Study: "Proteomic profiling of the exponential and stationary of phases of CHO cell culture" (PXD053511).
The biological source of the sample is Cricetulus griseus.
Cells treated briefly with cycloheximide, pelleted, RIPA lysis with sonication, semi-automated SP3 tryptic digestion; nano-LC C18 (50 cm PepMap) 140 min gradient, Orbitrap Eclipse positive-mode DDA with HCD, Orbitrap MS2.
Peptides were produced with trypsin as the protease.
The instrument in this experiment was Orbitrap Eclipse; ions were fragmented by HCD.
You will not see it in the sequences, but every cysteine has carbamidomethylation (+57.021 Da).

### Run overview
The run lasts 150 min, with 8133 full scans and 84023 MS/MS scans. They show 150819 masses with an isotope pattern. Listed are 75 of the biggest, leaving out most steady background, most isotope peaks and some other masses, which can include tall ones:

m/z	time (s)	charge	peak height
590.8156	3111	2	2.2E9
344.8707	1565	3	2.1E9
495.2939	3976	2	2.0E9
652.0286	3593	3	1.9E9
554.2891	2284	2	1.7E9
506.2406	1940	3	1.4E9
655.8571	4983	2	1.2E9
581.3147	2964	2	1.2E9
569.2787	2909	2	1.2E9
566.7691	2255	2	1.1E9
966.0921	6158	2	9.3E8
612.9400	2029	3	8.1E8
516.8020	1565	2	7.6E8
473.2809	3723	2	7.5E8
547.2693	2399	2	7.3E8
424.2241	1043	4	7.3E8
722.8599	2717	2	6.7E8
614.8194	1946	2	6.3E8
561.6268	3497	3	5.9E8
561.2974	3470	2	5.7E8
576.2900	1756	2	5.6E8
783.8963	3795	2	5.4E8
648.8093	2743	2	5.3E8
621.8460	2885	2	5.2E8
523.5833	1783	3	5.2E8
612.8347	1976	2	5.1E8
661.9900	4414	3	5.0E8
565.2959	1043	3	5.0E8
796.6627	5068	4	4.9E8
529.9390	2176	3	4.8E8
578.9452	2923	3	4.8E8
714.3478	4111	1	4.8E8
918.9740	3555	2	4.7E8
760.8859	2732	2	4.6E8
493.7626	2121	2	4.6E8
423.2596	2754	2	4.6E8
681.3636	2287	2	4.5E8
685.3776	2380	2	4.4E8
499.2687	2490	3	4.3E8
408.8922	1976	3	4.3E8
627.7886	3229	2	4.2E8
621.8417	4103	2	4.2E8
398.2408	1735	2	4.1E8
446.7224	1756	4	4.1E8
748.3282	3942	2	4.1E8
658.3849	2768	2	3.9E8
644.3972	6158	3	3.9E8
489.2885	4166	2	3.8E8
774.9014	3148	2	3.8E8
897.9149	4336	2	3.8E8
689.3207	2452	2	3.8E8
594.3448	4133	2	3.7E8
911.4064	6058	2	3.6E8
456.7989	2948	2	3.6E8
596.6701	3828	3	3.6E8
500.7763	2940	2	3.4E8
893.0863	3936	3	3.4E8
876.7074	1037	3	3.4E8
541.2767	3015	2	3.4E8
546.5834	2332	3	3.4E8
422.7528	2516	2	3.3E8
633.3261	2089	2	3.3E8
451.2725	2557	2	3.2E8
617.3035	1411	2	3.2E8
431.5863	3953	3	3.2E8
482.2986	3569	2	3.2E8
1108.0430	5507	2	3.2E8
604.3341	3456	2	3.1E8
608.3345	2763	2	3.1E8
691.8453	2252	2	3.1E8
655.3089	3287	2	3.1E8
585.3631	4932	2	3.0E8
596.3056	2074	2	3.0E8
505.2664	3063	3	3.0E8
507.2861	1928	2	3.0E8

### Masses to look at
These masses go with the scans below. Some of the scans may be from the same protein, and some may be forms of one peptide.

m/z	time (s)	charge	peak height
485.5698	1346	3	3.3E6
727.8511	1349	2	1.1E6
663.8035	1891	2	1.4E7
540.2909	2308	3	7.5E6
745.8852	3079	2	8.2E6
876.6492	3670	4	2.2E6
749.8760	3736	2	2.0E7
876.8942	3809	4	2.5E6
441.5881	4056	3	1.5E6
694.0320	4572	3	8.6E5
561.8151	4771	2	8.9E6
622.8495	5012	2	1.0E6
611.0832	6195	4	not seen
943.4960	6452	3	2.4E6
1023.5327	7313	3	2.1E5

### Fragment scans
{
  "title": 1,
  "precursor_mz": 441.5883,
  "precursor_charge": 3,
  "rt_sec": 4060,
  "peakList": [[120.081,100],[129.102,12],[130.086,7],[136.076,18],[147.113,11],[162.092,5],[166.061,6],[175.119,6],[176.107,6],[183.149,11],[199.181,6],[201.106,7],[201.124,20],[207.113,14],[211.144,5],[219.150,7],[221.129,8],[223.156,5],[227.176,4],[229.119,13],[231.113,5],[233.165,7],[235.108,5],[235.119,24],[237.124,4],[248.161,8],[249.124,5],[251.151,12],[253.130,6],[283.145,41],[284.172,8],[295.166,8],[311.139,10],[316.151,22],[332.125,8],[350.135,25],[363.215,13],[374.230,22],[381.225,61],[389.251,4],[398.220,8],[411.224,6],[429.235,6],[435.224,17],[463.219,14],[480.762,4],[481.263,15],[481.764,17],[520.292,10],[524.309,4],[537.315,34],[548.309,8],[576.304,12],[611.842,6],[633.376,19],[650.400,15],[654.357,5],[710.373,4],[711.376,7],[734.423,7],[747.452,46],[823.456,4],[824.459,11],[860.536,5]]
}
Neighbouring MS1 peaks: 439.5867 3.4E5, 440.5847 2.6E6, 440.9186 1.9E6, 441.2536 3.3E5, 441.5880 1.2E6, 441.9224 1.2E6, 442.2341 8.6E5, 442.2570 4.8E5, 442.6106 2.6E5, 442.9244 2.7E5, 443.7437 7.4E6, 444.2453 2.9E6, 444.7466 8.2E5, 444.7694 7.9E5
Plausible peptides:
1. FSDILPLGVPHK - 95%
From: Cytochrome P450 (LOC100750508, G3I0F2)
Fragment assignments:
m/z 120.081: imm F
m/z 129.102: y1-H2O
m/z 130.086: y1-NH3
m/z 147.113: y1
m/z 183.149: internal LP-CO
m/z 199.181: internal IL-CO
m/z 201.124: internal DI-CO
m/z 207.113: a2
m/z 211.144: internal LP
m/z 227.176: internal IL
m/z 229.119: internal DI
m/z 235.108: b2
m/z 235.119: internal PH
m/z 284.172: y2
m/z 316.151: internal SDI
m/z 332.125: b3-H2O
m/z 350.135: b3
m/z 363.215: y3-H2O
m/z 374.230: y7^2
m/z 381.225: y3
m/z 429.235: internal SDIL
m/z 435.224: a4
m/z 463.219: b4
m/z 520.292: y5-NH3
m/z 537.315: y5
m/z 548.309: a5
m/z 576.304: b5
m/z 633.376: y6-NH3
m/z 650.400: y6
m/z 747.452: y7
m/z 860.536: y8
Likely also present: VFLHLADIYTK/3 at m/z 440.58, with y2 248.161, y3 411.224, y4 524.309, y6 710.373, y7 823.456

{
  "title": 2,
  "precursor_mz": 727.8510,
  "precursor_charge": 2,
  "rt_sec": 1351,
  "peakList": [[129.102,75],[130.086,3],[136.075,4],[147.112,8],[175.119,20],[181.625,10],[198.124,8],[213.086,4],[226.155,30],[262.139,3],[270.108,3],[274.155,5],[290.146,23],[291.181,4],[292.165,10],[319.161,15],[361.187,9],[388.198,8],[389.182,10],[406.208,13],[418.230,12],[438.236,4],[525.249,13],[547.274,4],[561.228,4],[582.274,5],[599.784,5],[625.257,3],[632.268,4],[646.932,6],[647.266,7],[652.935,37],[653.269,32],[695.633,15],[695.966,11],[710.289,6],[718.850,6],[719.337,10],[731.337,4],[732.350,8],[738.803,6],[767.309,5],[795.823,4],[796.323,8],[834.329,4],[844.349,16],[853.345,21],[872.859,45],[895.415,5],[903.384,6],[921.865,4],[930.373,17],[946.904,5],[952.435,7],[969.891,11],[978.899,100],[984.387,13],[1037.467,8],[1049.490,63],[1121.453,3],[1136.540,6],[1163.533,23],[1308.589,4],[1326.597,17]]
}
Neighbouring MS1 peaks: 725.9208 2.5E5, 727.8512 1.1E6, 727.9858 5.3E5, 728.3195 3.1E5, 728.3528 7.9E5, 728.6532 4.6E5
Plausible peptides:
1. KYNPGYNAEVGDK - 99%
From: NADH dehydrogenase [ubiquinone] 1 alpha subcomplex subunit 10, mitochondrial (I79_005285, G3H4S4)
Fragment assignments:
m/z 129.102: y1-H2O
m/z 130.086: y1-NH3
m/z 136.075: imm Y
m/z 147.112: y1
m/z 262.139: y2
m/z 274.155: b2-H2O
m/z 292.165: b2
m/z 319.161: y3
m/z 388.198: b3-H2O
m/z 389.182: b3-NH3
m/z 406.208: b3
m/z 418.230: y4
m/z 525.249: y10^2
m/z 547.274: y5
m/z 582.274: y11^2
m/z 632.268: internal PGYNAE
m/z 718.850: precursor-H2O^2
m/z 719.337: precursor-NH3^2
m/z 732.350: y7
m/z 895.415: y8
m/z 952.435: y9
m/z 1037.467: b9
m/z 1049.490: y10
m/z 1136.540: b10
m/z 1163.533: y11
m/z 1308.589: b12
m/z 1326.597: y12

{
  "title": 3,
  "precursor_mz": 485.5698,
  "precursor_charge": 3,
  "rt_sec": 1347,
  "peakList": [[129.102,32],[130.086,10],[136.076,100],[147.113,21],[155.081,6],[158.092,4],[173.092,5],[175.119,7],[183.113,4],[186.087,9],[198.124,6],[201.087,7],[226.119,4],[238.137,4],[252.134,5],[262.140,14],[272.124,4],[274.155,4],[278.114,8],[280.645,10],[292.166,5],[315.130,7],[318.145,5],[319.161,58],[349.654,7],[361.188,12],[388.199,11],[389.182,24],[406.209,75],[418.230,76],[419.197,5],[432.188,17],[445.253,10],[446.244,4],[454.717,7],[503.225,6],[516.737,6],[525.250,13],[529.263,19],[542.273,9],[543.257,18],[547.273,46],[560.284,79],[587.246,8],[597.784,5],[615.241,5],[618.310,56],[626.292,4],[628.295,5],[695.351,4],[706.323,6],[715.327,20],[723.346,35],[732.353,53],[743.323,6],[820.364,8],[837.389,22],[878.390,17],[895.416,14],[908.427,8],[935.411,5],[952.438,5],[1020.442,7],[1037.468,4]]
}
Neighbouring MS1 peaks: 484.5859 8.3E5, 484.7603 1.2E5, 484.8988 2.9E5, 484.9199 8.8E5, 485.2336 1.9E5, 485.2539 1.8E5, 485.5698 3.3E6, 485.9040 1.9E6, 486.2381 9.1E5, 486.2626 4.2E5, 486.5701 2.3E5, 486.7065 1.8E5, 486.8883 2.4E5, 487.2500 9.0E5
Same neutral mass as scan 2, in a different charge state and at about the same time. The peaks in common include scan 2's y2, y3, y4, y5, y7, y8, y9 and y10^2.
Plausible peptides:
1. KYNPGYNAEVGDK - 99%
From: NADH dehydrogenase [ubiquinone] 1 alpha subcomplex subunit 10, mitochondrial (I79_005285, G3H4S4)
Fragment assignments:
m/z 129.102: y1-H2O
m/z 130.086: y1-NH3
m/z 136.076: imm Y
m/z 147.113: y1
m/z 155.081: internal PG
m/z 158.092: internal NA-CO
m/z 173.092: internal AE-CO
m/z 186.087: internal NA
m/z 201.087: internal AE
m/z 252.134: b4^2
m/z 262.140: y2
m/z 272.124: internal VGD
m/z 274.155: b2-H2O
m/z 278.114: internal YN
m/z 280.645: b5^2
m/z 292.166: b2
m/z 315.130: internal NAE
m/z 318.145: internal PGY
m/z 319.161: y3
m/z 388.199: b3-H2O
m/z 389.182: b3-NH3
m/z 406.209: b3
m/z 418.230: y4
m/z 419.197: b7^2
m/z 432.188: internal YNPG
m/z 454.717: b8^2
m/z 503.225: internal PGYNA
m/z 516.737: y10-NH3^2
m/z 525.250: y10^2
m/z 529.263: y5-H2O
m/z 542.273: b5-H2O
m/z 543.257: b5-NH3
m/z 547.273: y5
m/z 560.284: b5
m/z 618.310: y6
m/z 695.351: a6
m/z 706.323: b6-NH3
m/z 715.327: y7-NH3
m/z 723.346: b6
m/z 732.353: y7
m/z 820.364: b7-NH3
m/z 837.389: b7
m/z 878.390: y8-NH3
m/z 895.416: y8
m/z 908.427: b8
m/z 935.411: y9-NH3
m/z 952.438: y9
m/z 1020.442: b9-NH3
m/z 1037.468: b9

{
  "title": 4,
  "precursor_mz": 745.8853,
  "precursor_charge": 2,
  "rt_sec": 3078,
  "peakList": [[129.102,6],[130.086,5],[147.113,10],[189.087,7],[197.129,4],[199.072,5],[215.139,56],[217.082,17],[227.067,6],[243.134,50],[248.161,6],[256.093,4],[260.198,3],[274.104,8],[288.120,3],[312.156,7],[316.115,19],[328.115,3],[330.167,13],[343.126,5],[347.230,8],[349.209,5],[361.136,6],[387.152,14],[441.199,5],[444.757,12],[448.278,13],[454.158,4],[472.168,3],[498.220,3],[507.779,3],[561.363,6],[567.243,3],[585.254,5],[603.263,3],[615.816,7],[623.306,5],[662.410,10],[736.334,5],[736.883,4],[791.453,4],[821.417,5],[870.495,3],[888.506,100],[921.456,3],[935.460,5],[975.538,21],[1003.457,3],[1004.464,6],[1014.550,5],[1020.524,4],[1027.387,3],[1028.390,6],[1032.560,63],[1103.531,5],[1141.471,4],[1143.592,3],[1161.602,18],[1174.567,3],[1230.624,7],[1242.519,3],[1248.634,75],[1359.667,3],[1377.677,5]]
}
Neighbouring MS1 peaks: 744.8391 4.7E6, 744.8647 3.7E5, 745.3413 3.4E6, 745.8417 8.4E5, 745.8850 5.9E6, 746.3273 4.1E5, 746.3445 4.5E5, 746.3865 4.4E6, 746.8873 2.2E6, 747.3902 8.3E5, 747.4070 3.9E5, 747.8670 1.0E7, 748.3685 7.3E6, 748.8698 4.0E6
Plausible peptides:
1. LESEGSPETLTSLK - 99%
From: Very-long-chain (3R)-3-hydroxyacyl-CoA dehydratase (Hacd3, A0A8C2MJV0)
Fragment assignments:
m/z 129.102: y1-H2O
m/z 130.086: y1-NH3
m/z 147.113: y1
m/z 189.087: internal TS
m/z 199.072: internal ES-H2O
m/z 215.139: a2
m/z 217.082: internal ES
m/z 243.134: b2
m/z 256.093: internal SEG-H2O
m/z 260.198: y2
m/z 274.104: internal SEG
m/z 312.156: b3-H2O
m/z 330.167: b3
m/z 347.230: y3
m/z 361.136: internal SEGS
m/z 441.199: b4-H2O
m/z 444.757: y8^2
m/z 448.278: y4
m/z 498.220: b5-H2O
m/z 507.779: y10-H2O^2
m/z 561.363: y5
m/z 585.254: b6-H2O
m/z 603.263: b6
m/z 615.816: y12-H2O^2
m/z 662.410: y6
m/z 736.883: precursor-H2O^2
m/z 791.453: y7
m/z 870.495: y8-H2O
m/z 888.506: y8
m/z 975.538: y9
m/z 1014.550: y10-H2O
m/z 1032.560: y10
m/z 1143.592: y11-H2O
m/z 1161.602: y11
m/z 1230.624: y12-H2O
m/z 1248.634: y12
m/z 1359.667: y13-H2O
m/z 1377.677: y13

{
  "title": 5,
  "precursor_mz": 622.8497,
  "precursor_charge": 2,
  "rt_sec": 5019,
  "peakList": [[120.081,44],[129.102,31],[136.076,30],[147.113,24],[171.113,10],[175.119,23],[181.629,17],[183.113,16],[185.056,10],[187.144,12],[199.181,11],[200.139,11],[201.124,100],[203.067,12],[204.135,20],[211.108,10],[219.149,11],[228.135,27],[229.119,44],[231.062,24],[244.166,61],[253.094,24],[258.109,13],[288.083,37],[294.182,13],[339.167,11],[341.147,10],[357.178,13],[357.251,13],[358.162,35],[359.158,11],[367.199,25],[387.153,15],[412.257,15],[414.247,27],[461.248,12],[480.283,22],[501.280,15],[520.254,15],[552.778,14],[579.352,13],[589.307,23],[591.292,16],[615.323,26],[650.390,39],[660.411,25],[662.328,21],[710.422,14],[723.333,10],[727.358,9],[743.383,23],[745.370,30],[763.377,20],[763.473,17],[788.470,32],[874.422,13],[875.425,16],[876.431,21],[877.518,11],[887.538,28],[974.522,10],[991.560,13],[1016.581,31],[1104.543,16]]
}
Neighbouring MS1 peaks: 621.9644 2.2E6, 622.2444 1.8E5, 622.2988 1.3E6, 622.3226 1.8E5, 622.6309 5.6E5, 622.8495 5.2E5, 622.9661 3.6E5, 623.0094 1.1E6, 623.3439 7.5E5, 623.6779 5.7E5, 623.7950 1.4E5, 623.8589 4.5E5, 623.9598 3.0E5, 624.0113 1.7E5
Plausible peptides:
1. DIEVQGFVIPK - 99%
From: Cytochrome P450 (LOC100750508, G3I0F2)
Fragment assignments:
m/z 120.081: imm F
m/z 129.102: y1-H2O
m/z 147.113: y1
m/z 201.124: a2
m/z 211.108: b2-H2O
m/z 229.119: b2
m/z 244.166: y2
m/z 339.167: internal EVQ-H2O
m/z 357.178: internal EVQ
m/z 357.251: y3
m/z 358.162: b3
m/z 660.411: y6
m/z 788.470: y7
m/z 887.538: y8
m/z 1016.581: y9
Likely also present: DHPAVAATLNNLAVLYGK/3 at m/z 623.01, with y2 204.135, b2 253.094, y3 367.199, y4 480.283, b5 520.254, y5 579.352, b6 591.292, y6 650.390, b7 662.328, b8 763.377, y7 763.473, y8 877.518, y9 991.560, b11 1104.543

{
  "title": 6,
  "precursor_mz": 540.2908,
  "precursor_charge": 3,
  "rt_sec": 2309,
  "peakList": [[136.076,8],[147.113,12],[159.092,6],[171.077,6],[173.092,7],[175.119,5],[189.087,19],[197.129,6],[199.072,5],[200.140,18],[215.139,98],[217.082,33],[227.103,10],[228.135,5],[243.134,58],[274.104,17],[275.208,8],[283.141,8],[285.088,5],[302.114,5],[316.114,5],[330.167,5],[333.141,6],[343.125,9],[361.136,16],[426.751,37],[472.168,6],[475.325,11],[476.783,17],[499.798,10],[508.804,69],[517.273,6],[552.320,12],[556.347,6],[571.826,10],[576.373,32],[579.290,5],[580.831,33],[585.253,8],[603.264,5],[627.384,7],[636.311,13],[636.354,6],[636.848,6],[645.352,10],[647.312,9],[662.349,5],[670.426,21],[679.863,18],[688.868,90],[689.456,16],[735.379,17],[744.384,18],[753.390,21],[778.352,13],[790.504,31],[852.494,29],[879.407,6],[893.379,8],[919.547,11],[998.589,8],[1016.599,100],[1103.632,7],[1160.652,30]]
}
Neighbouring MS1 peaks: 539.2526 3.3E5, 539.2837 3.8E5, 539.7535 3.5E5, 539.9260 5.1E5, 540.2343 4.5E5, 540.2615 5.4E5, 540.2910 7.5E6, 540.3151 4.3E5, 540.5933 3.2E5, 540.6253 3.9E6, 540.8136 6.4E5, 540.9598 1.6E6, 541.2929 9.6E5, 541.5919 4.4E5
Compared with scan 4, the neutral mass is about 128.09 Da heavier. The peaks in common include scan 4's b2, b3, b6 and y1. Moved by the same mass: scan 4's y3 to 475.325 (y4 here), y4 to 576.373 (y5 here), y5 to 689.456 (y6 here), y6 to 790.504 (y7 here), y7 to 919.547 (y8 here).
Plausible peptides:
1. LESEGSPETLTSLKK - 99%
From: Very-long-chain (3R)-3-hydroxyacyl-CoA dehydratase (Hacd3, A0A8C2MJV0)
Fragment assignments:
m/z 147.113: y1
m/z 171.077: internal TS-H2O
m/z 189.087: internal TS
m/z 199.072: internal ES-H2O
m/z 215.139: a2
m/z 217.082: internal ES
m/z 227.103: internal PE
m/z 243.134: b2
m/z 274.104: internal SEG
m/z 275.208: y2
m/z 330.167: b3
m/z 361.136: internal SEGS
m/z 475.325: y4
m/z 499.798: y9-H2O^2
m/z 508.804: y9^2
m/z 552.320: y10^2
m/z 571.826: y11-H2O^2
m/z 576.373: y5
m/z 580.831: y11^2
m/z 585.253: b6-H2O
m/z 603.264: b6
m/z 645.352: y12^2
m/z 679.863: y13-H2O^2
m/z 688.868: y13^2
m/z 689.456: y6
m/z 744.384: y14-H2O^2
m/z 753.390: y14^2
m/z 790.504: y7
m/z 919.547: y8
m/z 998.589: y9-H2O
m/z 1016.599: y9
m/z 1103.632: y10
m/z 1160.652: y11

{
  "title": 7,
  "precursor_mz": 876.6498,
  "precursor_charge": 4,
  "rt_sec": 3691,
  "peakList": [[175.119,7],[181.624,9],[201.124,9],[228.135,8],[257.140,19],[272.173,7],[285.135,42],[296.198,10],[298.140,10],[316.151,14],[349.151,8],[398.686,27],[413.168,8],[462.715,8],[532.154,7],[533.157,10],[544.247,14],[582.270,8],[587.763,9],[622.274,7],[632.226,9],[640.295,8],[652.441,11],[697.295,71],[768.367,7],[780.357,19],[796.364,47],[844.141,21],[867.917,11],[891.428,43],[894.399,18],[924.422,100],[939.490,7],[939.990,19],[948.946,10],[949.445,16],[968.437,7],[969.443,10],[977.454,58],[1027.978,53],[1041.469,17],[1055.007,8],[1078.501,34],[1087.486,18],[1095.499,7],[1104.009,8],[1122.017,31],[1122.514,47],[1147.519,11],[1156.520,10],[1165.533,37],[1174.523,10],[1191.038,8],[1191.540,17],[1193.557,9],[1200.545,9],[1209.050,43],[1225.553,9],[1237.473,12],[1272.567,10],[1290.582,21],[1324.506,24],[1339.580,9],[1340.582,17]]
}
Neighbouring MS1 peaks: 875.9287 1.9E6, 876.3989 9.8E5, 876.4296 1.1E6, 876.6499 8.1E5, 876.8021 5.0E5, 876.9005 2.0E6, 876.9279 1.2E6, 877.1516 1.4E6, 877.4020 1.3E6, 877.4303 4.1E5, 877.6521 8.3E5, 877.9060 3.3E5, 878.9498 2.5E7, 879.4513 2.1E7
Plausible peptides:
1. HFPEADVQYSSSTTGDGRPLSTEFNGSCSLEK - 99%
From: NADH dehydrogenase [ubiquinone] 1 alpha subcomplex subunit 10, mitochondrial (I79_005285, G3H4S4)
Fragment assignments:
m/z 201.124: internal LS
m/z 228.135: internal VQ
m/z 257.140: a2
m/z 285.135: b2
m/z 298.140: internal PEA
m/z 349.151: b6^2
m/z 398.686: b7^2
m/z 413.168: internal PEAD
m/z 462.715: b8^2
m/z 544.247: b9^2
m/z 582.270: b5
m/z 587.763: b10^2
m/z 622.274: b11-H2O^2
m/z 640.295: internal PEADVQ
m/z 697.295: b6
m/z 768.367: a7
m/z 780.357: y7
m/z 796.364: b7
m/z 891.428: y16^2
m/z 894.399: y8
m/z 924.422: b8
m/z 948.946: y17^2
m/z 949.445: y17^2 13C
m/z 968.437: b18^2
m/z 977.454: y18^2
m/z 1027.978: y19^2
m/z 1041.469: y9
m/z 1078.501: y20^2
m/z 1087.486: b9
m/z 1122.017: y21^2
m/z 1122.514: y21^2 13C
m/z 1165.533: y22^2
m/z 1174.523: b10
m/z 1200.545: y23-NH3^2
m/z 1209.050: y23^2
m/z 1290.582: y24^2
m/z 1340.582: y12-H2O

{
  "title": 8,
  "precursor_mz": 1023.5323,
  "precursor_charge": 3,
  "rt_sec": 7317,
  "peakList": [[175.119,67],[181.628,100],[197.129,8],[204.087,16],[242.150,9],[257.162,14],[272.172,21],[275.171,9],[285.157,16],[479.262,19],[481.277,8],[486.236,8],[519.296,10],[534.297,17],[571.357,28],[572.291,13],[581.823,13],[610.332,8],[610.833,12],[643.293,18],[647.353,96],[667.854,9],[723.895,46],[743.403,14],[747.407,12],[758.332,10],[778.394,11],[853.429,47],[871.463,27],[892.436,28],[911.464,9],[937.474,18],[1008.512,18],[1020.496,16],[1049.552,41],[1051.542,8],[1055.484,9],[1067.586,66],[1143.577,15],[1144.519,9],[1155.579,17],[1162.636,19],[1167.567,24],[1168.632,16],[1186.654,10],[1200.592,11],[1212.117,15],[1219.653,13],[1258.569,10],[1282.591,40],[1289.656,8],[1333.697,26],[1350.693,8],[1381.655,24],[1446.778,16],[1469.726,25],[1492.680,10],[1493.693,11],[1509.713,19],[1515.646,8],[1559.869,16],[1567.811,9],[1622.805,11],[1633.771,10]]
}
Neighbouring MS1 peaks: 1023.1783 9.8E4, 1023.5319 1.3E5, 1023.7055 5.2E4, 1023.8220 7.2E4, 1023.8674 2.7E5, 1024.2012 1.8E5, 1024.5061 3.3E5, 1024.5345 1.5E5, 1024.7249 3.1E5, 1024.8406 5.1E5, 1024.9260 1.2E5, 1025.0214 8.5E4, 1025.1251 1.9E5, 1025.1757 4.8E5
Plausible peptides:
1. YPPGPMPLPVLGNLLQVDFQNMPAGFQK - 95%
From: Cytochrome P450 (LOC100750508, G3I0F2)
Fragment assignments:
m/z 257.162: y2-H2O
m/z 275.171: y2
m/z 285.157: internal LGN
m/z 479.262: y4
m/z 481.277: internal PVLGN
m/z 643.293: b6
m/z 647.353: y6
m/z 778.394: y7
m/z 853.429: b8
m/z 892.436: y8
m/z 1020.496: y9
m/z 1049.552: b10
m/z 1051.542: y19-NH3^2
m/z 1162.636: b11
m/z 1167.567: y10
m/z 1219.653: b12
m/z 1282.591: y11
m/z 1333.697: b13
m/z 1381.655: y12
m/z 1446.778: b14
m/z 1492.680: y13-NH3
m/z 1493.693: y13-NH3 13C
m/z 1509.713: y13
m/z 1559.869: b15
m/z 1622.805: y14

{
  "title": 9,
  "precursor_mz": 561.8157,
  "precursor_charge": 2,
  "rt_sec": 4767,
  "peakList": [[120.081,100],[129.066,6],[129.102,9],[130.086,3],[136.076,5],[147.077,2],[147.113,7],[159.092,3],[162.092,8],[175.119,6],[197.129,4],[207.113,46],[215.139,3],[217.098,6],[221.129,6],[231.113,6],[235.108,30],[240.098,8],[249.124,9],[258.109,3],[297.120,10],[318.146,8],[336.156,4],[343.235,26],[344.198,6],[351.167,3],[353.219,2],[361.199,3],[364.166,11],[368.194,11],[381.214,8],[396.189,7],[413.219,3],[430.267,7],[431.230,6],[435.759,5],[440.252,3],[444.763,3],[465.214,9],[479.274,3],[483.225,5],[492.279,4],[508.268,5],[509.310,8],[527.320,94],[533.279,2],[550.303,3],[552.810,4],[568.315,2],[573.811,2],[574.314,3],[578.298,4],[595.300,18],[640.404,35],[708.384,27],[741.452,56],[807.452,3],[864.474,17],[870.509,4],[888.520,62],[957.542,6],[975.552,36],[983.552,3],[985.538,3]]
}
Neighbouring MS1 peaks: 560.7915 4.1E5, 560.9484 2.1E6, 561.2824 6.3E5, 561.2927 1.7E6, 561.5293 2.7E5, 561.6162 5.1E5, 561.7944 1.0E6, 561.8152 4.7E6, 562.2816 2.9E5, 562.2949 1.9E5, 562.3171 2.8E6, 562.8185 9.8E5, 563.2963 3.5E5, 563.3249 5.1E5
Plausible peptides:
1. FSFTLPSPVK - 99%
From: Very-long-chain (3R)-3-hydroxyacyl-CoA dehydratase (Hacd3, A0A8C2MJV0)
Fragment assignments:
m/z 120.081: imm F
m/z 129.102: y1-H2O
m/z 130.086: y1-NH3
m/z 147.113: y1
m/z 197.129: internal PV
m/z 207.113: a2
m/z 215.139: internal TL
m/z 217.098: b2-H2O
m/z 221.129: internal FT-CO
m/z 231.113: internal FT-H2O
m/z 235.108: b2
m/z 249.124: internal FT
m/z 318.146: internal SFT-H2O
m/z 336.156: internal SFT
m/z 343.235: y3
m/z 364.166: b3-H2O
m/z 381.214: internal PSPV
m/z 430.267: y4
m/z 435.759: y8-H2O^2
m/z 444.763: y8^2
m/z 465.214: b4-H2O
m/z 479.274: y9-H2O^2
m/z 483.225: b4
m/z 509.310: y5-H2O
m/z 527.320: y5
m/z 552.810: precursor-H2O^2
m/z 578.298: b5-H2O
m/z 640.404: y6
m/z 741.452: y7
m/z 870.509: y8-H2O
m/z 888.520: y8
m/z 957.542: y9-H2O
m/z 975.552: y9
Likely also present: EQGVLSFWR/2 at m/z 561.29, with y1 175.119, b2 258.109, y2 361.199, y3 508.268, y4 595.300, y5 708.384, y6 807.452, y7 864.474

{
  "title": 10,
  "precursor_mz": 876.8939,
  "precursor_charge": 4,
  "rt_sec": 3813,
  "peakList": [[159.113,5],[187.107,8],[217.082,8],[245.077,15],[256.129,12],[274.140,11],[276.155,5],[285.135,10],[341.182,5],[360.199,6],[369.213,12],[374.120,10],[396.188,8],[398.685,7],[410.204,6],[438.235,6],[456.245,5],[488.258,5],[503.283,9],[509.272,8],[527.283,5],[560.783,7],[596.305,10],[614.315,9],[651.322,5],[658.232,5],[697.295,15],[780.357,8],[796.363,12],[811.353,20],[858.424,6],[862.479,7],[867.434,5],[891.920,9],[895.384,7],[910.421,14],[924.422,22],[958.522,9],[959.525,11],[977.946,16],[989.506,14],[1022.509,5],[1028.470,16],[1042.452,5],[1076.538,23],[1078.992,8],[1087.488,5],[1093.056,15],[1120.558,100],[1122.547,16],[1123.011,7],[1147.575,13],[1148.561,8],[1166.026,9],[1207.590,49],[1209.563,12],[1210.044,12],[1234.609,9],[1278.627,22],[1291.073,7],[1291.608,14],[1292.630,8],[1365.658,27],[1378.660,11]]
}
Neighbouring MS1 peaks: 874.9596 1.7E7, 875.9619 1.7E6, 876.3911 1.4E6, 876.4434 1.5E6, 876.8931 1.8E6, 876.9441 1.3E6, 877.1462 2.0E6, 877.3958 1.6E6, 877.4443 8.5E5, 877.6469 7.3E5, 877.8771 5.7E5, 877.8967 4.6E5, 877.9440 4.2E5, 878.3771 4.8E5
Compared with scan 7, the neutral mass is about 0.98 Da heavier. Recurring here: scan 7's b2, b6, b7, b7^2, b8, b9 and y7. Moved by the same mass, divided by the ion's charge: that scan's y8 to 895.384, y9 to 1042.452, y16^2 to 891.920, y18^2 to 977.946, y19^2 to 1028.470.
Plausible peptides:
1. HFPEADVQYSSSTTGDGRPLSTEFN[Deamidated]GSCSLEK - 90%
From: NADH dehydrogenase [ubiquinone] 1 alpha subcomplex subunit 10, mitochondrial (I79_005285, G3H4S4)
Fragment assignments:
m/z 276.155: y2
m/z 285.135: b2
m/z 398.685: b7^2
m/z 697.295: b6
m/z 780.357: y7
m/z 796.363: b7
m/z 891.920: y16^2
m/z 895.384: y8
m/z 924.422: b8
m/z 977.946: y18^2
m/z 1028.470: y19^2
m/z 1042.452: y9
m/z 1078.992: y20^2
m/z 1087.488: b9
m/z 1166.026: y22^2
m/z 1291.073: y24^2

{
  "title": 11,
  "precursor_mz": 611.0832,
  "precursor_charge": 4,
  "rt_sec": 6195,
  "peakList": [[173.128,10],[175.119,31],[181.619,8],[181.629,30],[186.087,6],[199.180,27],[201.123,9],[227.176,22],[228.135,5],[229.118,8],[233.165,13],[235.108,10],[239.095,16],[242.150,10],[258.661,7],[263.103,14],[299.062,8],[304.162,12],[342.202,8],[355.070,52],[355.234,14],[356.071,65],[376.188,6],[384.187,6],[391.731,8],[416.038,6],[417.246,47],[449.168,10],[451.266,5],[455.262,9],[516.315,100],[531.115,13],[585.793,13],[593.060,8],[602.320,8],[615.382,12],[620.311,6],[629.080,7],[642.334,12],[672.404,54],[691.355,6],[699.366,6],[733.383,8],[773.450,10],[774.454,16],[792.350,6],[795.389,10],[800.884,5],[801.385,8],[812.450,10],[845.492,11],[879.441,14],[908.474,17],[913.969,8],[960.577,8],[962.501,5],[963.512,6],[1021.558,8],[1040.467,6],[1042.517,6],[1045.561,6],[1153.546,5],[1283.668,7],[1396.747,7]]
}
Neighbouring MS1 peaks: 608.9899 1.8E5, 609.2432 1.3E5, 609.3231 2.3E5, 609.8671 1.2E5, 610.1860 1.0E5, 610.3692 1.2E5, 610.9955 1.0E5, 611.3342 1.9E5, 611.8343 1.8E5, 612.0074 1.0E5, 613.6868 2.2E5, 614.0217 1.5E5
Plausible peptides:
1. LLQYSDALEHLLSTGQGVVLER - 99%
From: NADH dehydrogenase [ubiquinone] 1 alpha subcomplex subunit 10, mitochondrial (I79_005285, G3H4S4)
Fragment assignments:
m/z 173.128: internal LS-CO
m/z 175.119: y1
m/z 186.087: internal GQ
m/z 199.180: a2
m/z 201.123: internal LS
m/z 227.176: b2
m/z 242.150: internal LQ
m/z 258.661: y4^2
m/z 304.162: y2
m/z 342.202: internal VLE
m/z 355.234: b3
m/z 391.731: y7-H2O^2
m/z 417.246: y3
m/z 451.266: internal HLLS
m/z 516.315: y4
m/z 585.793: b10^2
m/z 615.382: y5
m/z 642.334: b11^2
m/z 672.404: y6
m/z 733.383: b13-H2O^2
m/z 913.969: b17^2
m/z 1045.561: y10
m/z 1153.546: b10-NH3
m/z 1283.668: b11
m/z 1396.747: b12

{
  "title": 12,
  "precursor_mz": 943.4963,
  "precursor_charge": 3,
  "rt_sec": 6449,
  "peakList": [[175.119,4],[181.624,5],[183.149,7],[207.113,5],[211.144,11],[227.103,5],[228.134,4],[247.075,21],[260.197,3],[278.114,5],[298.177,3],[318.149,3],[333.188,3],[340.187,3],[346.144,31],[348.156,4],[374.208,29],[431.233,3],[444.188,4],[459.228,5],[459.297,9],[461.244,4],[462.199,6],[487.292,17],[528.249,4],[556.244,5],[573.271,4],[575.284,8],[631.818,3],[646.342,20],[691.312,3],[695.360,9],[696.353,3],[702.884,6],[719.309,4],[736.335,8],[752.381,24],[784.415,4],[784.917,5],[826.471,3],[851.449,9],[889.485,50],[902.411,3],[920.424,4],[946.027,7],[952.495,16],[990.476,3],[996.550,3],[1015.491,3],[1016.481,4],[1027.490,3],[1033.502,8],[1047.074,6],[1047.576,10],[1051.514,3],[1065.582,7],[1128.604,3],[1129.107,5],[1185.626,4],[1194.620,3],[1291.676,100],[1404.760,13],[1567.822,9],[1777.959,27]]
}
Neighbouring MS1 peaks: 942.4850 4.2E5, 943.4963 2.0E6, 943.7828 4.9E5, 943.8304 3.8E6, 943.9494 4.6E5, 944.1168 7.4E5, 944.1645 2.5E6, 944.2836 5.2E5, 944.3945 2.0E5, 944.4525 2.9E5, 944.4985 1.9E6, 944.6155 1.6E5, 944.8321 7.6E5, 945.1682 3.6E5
Plausible peptides:
1. MDVLNYTTIPIYLPEITVGPHQGTR - 99%
From: NADH dehydrogenase [ubiquinone] 1 alpha subcomplex subunit 10, mitochondrial (I79_005285, G3H4S4)
Fragment assignments:
m/z 175.119: y1
m/z 183.149: internal IP-CO
m/z 211.144: internal IP
m/z 227.103: internal PE
m/z 228.134: internal LN
m/z 247.075: b2
m/z 278.114: internal NY
m/z 318.149: a3
m/z 333.188: y3
m/z 340.187: internal LPE
m/z 346.144: b3
m/z 374.208: internal PIY
m/z 431.233: a4
m/z 459.228: b4
m/z 461.244: y4
m/z 487.292: internal IPIY
m/z 556.244: b5-NH3
m/z 573.271: b5
m/z 646.342: y12^2
m/z 695.360: y6
m/z 702.884: y13^2
m/z 719.309: b6-NH3
m/z 736.335: b6
m/z 752.381: y7
m/z 784.415: y14^2
m/z 784.917: y14^2 13C
m/z 851.449: y8
m/z 889.485: y16^2
m/z 920.424: b8-H2O
m/z 946.027: y17^2
m/z 952.495: y9
m/z 996.550: y18^2
m/z 1033.502: b9-H2O
m/z 1047.074: y19^2
m/z 1047.576: y10-H2O
m/z 1051.514: b9
m/z 1065.582: y10
m/z 1128.604: y20^2
m/z 1129.107: y20^2 13C
m/z 1185.626: y21^2
m/z 1194.620: y11
m/z 1291.676: y12
m/z 1404.760: y13
m/z 1567.822: y14
m/z 1777.959: y16

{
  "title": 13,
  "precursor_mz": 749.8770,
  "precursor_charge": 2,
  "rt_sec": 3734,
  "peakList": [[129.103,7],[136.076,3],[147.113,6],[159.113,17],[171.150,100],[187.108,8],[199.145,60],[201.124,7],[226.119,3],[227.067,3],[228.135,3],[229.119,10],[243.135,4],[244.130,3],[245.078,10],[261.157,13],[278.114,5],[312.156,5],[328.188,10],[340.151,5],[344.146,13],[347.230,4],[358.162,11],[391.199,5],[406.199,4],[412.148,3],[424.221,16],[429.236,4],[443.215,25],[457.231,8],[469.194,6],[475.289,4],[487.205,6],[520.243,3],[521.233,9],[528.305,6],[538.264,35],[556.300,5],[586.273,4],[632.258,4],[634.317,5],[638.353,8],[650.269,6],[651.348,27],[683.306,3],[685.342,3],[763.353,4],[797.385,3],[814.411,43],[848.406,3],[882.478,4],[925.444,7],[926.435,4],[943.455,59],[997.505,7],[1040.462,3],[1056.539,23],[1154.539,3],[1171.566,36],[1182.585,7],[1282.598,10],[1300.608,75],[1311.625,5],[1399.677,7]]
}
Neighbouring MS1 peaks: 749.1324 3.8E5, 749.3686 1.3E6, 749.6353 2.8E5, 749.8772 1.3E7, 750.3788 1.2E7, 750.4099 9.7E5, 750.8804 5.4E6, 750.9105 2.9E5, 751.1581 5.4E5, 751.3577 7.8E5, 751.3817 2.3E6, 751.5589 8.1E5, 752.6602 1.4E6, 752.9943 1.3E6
Plausible peptides:
1. VVEDIEYLNYNK - 99%
From: NADH dehydrogenase [ubiquinone] 1 alpha subcomplex subunit 10, mitochondrial (I79_005285, G3H4S4)
Fragment assignments:
m/z 129.103: y1-H2O
m/z 136.076: imm Y
m/z 147.113: y1
m/z 171.150: a2
m/z 199.145: b2
m/z 201.124: internal VE-CO
m/z 227.067: internal ED-H2O
m/z 228.135: internal LN
m/z 229.119: internal VE
m/z 243.135: internal IE
m/z 244.130: y2-NH3
m/z 245.078: internal ED
m/z 261.157: y2
m/z 278.114: internal NY
m/z 328.188: b3
m/z 340.151: internal EDI-H2O
m/z 344.146: internal VED
m/z 358.162: internal EDI
m/z 391.199: internal YLN
m/z 406.199: internal IEY
m/z 424.221: y3
m/z 443.215: b4
m/z 457.231: internal VEDI
m/z 487.205: internal EDIE
m/z 520.243: internal EYLN
m/z 521.233: y4-NH3
m/z 528.305: a5
m/z 538.264: y4
m/z 556.300: b5
m/z 634.317: y5-NH3
m/z 651.348: y5
m/z 685.342: b6
m/z 797.385: y6-NH3
m/z 814.411: y6
m/z 848.406: b7
m/z 925.444: y7-H2O
m/z 926.435: y7-NH3
m/z 943.455: y7
m/z 1056.539: y8
m/z 1154.539: y9-NH3
m/z 1171.566: y9
m/z 1282.598: y10-H2O
m/z 1300.608: y10
m/z 1399.677: y11
Likely also present: SVEGQDMLYQSLK/2 at m/z 749.37, with b2 187.108, y3 347.230, y4 475.289, y5 638.353, y7 882.478, y8 997.505, y10 1182.585, y11 1311.625

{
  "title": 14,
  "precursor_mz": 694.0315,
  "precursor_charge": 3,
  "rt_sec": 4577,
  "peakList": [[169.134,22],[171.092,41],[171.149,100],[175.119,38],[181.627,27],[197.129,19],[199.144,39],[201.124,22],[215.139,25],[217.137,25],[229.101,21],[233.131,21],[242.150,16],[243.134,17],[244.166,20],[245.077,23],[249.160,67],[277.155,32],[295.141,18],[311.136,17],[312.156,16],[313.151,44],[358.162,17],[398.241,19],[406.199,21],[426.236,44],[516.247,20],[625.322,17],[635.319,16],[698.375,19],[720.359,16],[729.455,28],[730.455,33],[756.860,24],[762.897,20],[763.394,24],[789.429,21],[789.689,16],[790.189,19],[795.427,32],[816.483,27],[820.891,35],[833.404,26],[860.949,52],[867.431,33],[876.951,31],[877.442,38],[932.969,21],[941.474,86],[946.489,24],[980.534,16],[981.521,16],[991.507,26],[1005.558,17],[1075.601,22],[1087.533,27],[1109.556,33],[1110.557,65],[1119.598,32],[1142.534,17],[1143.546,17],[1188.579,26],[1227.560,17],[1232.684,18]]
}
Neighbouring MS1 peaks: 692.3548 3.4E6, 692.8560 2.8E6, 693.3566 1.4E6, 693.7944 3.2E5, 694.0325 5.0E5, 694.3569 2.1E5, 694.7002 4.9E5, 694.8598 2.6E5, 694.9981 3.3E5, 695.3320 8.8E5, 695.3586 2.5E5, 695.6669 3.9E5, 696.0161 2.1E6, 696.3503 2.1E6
Against scan 13, the neutral mass is about 581.33 Da heavier. The peaks in common include scan 13's b2. Shifted by that mass: that scan's y3 to 1005.558 (y8 here), y4 to 1119.598 (y9 here), y5 to 1232.684 (y10 here).
Plausible peptides:
1. VVEDIEYLNYNKGPWLK - 90%
From: NADH dehydrogenase [ubiquinone] 1 alpha subcomplex subunit 10, mitochondrial (I79_005285, G3H4S4)
Fragment assignments:
m/z 171.149: a2
m/z 199.144: b2
m/z 358.162: internal EDI
m/z 406.199: internal IEY
m/z 698.375: y11^2
m/z 762.897: y12^2
m/z 763.394: y12^2 13C
m/z 876.951: y14^2
m/z 932.969: y15-NH3^2
m/z 941.474: y15^2
m/z 1005.558: y8
m/z 1119.598: y9
m/z 1232.684: y10

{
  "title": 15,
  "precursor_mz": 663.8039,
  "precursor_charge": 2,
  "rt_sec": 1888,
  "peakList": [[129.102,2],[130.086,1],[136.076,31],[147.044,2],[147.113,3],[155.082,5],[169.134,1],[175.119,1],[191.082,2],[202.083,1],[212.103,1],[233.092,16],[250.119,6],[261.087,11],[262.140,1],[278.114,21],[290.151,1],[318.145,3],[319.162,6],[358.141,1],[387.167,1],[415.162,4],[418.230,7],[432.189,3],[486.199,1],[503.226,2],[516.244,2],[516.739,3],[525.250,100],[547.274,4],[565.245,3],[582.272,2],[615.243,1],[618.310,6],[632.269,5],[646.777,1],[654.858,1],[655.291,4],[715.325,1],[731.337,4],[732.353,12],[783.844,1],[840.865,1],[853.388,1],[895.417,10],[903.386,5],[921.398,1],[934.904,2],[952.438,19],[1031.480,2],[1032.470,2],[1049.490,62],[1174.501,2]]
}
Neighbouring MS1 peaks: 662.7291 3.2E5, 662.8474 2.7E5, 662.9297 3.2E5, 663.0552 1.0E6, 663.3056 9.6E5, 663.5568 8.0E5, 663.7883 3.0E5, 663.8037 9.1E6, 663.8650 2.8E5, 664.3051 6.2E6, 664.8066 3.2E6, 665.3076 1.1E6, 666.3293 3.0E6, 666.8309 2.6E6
Relative to scan 2, the neutral mass is about 128.09 Da lighter. Shared peaks include that scan's y4, y5, y7, y8, y9, y10, y10^2 and y11^2. Moved by the same mass: that scan's b3 to 278.114 (b2 here).
Plausible peptides:
1. YNPGYNAEVGDK - 99%
From: NADH dehydrogenase [ubiquinone] 1 alpha subcomplex subunit 10, mitochondrial (I79_005285, G3H4S4)
Fragment assignments:
m/z 129.102: y1-H2O
m/z 130.086: y1-NH3
m/z 136.076: imm Y
m/z 147.113: y1
m/z 155.082: internal PG
m/z 212.103: internal NP
m/z 250.119: a2
m/z 261.087: b2-NH3
m/z 262.140: y2
m/z 278.114: b2
m/z 318.145: internal PGY
m/z 319.162: y3
m/z 358.141: b3-NH3
m/z 415.162: b4-NH3
m/z 418.230: y4
m/z 432.189: b4
m/z 503.226: internal PGYNA
m/z 516.244: y10-H2O^2
m/z 516.739: y10-NH3^2
m/z 525.250: y10^2
m/z 547.274: y5
m/z 582.272: y11^2
m/z 618.310: y6
m/z 632.269: internal PGYNAE
m/z 655.291: precursor-NH3^2
m/z 715.325: y7-NH3
m/z 732.353: y7
m/z 895.417: y8
m/z 952.438: y9
m/z 1031.480: y10-H2O
m/z 1032.470: y10-NH3
m/z 1049.490: y10

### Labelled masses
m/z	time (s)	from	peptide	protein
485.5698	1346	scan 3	KYNPGYNAEVGDK	NADH dehydrogenase [ubiquinone] 1 alpha subcomplex subunit 10, mitochondrial (G3H4S4)
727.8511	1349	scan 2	KYNPGYNAEVGDK	NADH dehydrogenase [ubiquinone] 1 alpha subcomplex subunit 10, mitochondrial (G3H4S4)
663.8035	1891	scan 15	YNPGYNAEVGDK	NADH dehydrogenase [ubiquinone] 1 alpha subcomplex subunit 10, mitochondrial (G3H4S4)
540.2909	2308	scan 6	LESEGSPETLTSLKK	Hacd3
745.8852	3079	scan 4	LESEGSPETLTSLK	Hacd3
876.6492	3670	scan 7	HFPEADVQYSSSTTGDGRPLSTEFNGSCSLEK	NADH dehydrogenase [ubiquinone] 1 alpha subcomplex subunit 10, mitochondrial (G3H4S4)
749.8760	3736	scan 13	VVEDIEYLNYNK	NADH dehydrogenase [ubiquinone] 1 alpha subcomplex subunit 10, mitochondrial (G3H4S4)
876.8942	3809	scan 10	HFPEADVQYSSSTTGDGRPLSTEFN[Deamidated]GSCSLEK	NADH dehydrogenase [ubiquinone] 1 alpha subcomplex subunit 10, mitochondrial (G3H4S4)
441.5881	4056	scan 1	FSDILPLGVPHK	Cytochrome P450 (G3I0F2)
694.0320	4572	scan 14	VVEDIEYLNYNKGPWLK	NADH dehydrogenase [ubiquinone] 1 alpha subcomplex subunit 10, mitochondrial (G3H4S4)
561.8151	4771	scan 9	FSFTLPSPVK	Hacd3
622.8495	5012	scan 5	DIEVQGFVIPK	Cytochrome P450 (G3I0F2)
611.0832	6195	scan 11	LLQYSDALEHLLSTGQGVVLER	NADH dehydrogenase [ubiquinone] 1 alpha subcomplex subunit 10, mitochondrial (G3H4S4)
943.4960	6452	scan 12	MDVLNYTTIPIYLPEITVGPHQGTR	NADH dehydrogenase [ubiquinone] 1 alpha subcomplex subunit 10, mitochondrial (G3H4S4)
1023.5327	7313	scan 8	YPPGPMPLPVLGNLLQVDFQNMPAGFQK	Cytochrome P450 (G3I0F2)

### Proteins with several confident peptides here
- Scans 1, 5 and 8: 3 peptides of Cytochrome P450 (LOC100750508, G3I0F2). These scans cover residues 36-63, 369-380 and 384-394 of its 500 residues.
- Scans 2, 3, 7, 10, 11, 12, 13, 14 and 15: 7 peptides of NADH dehydrogenase [ubiquinone] 1 alpha subcomplex subunit 10, mitochondrial (I79_005285, G3H4S4). These scans cover residues 50-81, 105-126, 234-250, 267-291 and 303-315 of its 320 residues.
- Scans 4, 6 and 9: 3 peptides of Very-long-chain (3R)-3-hydroxyacyl-CoA dehydratase (Hacd3, A0A8C2MJV0). These scans cover residues 133-147 and 310-319 of its 362 residues.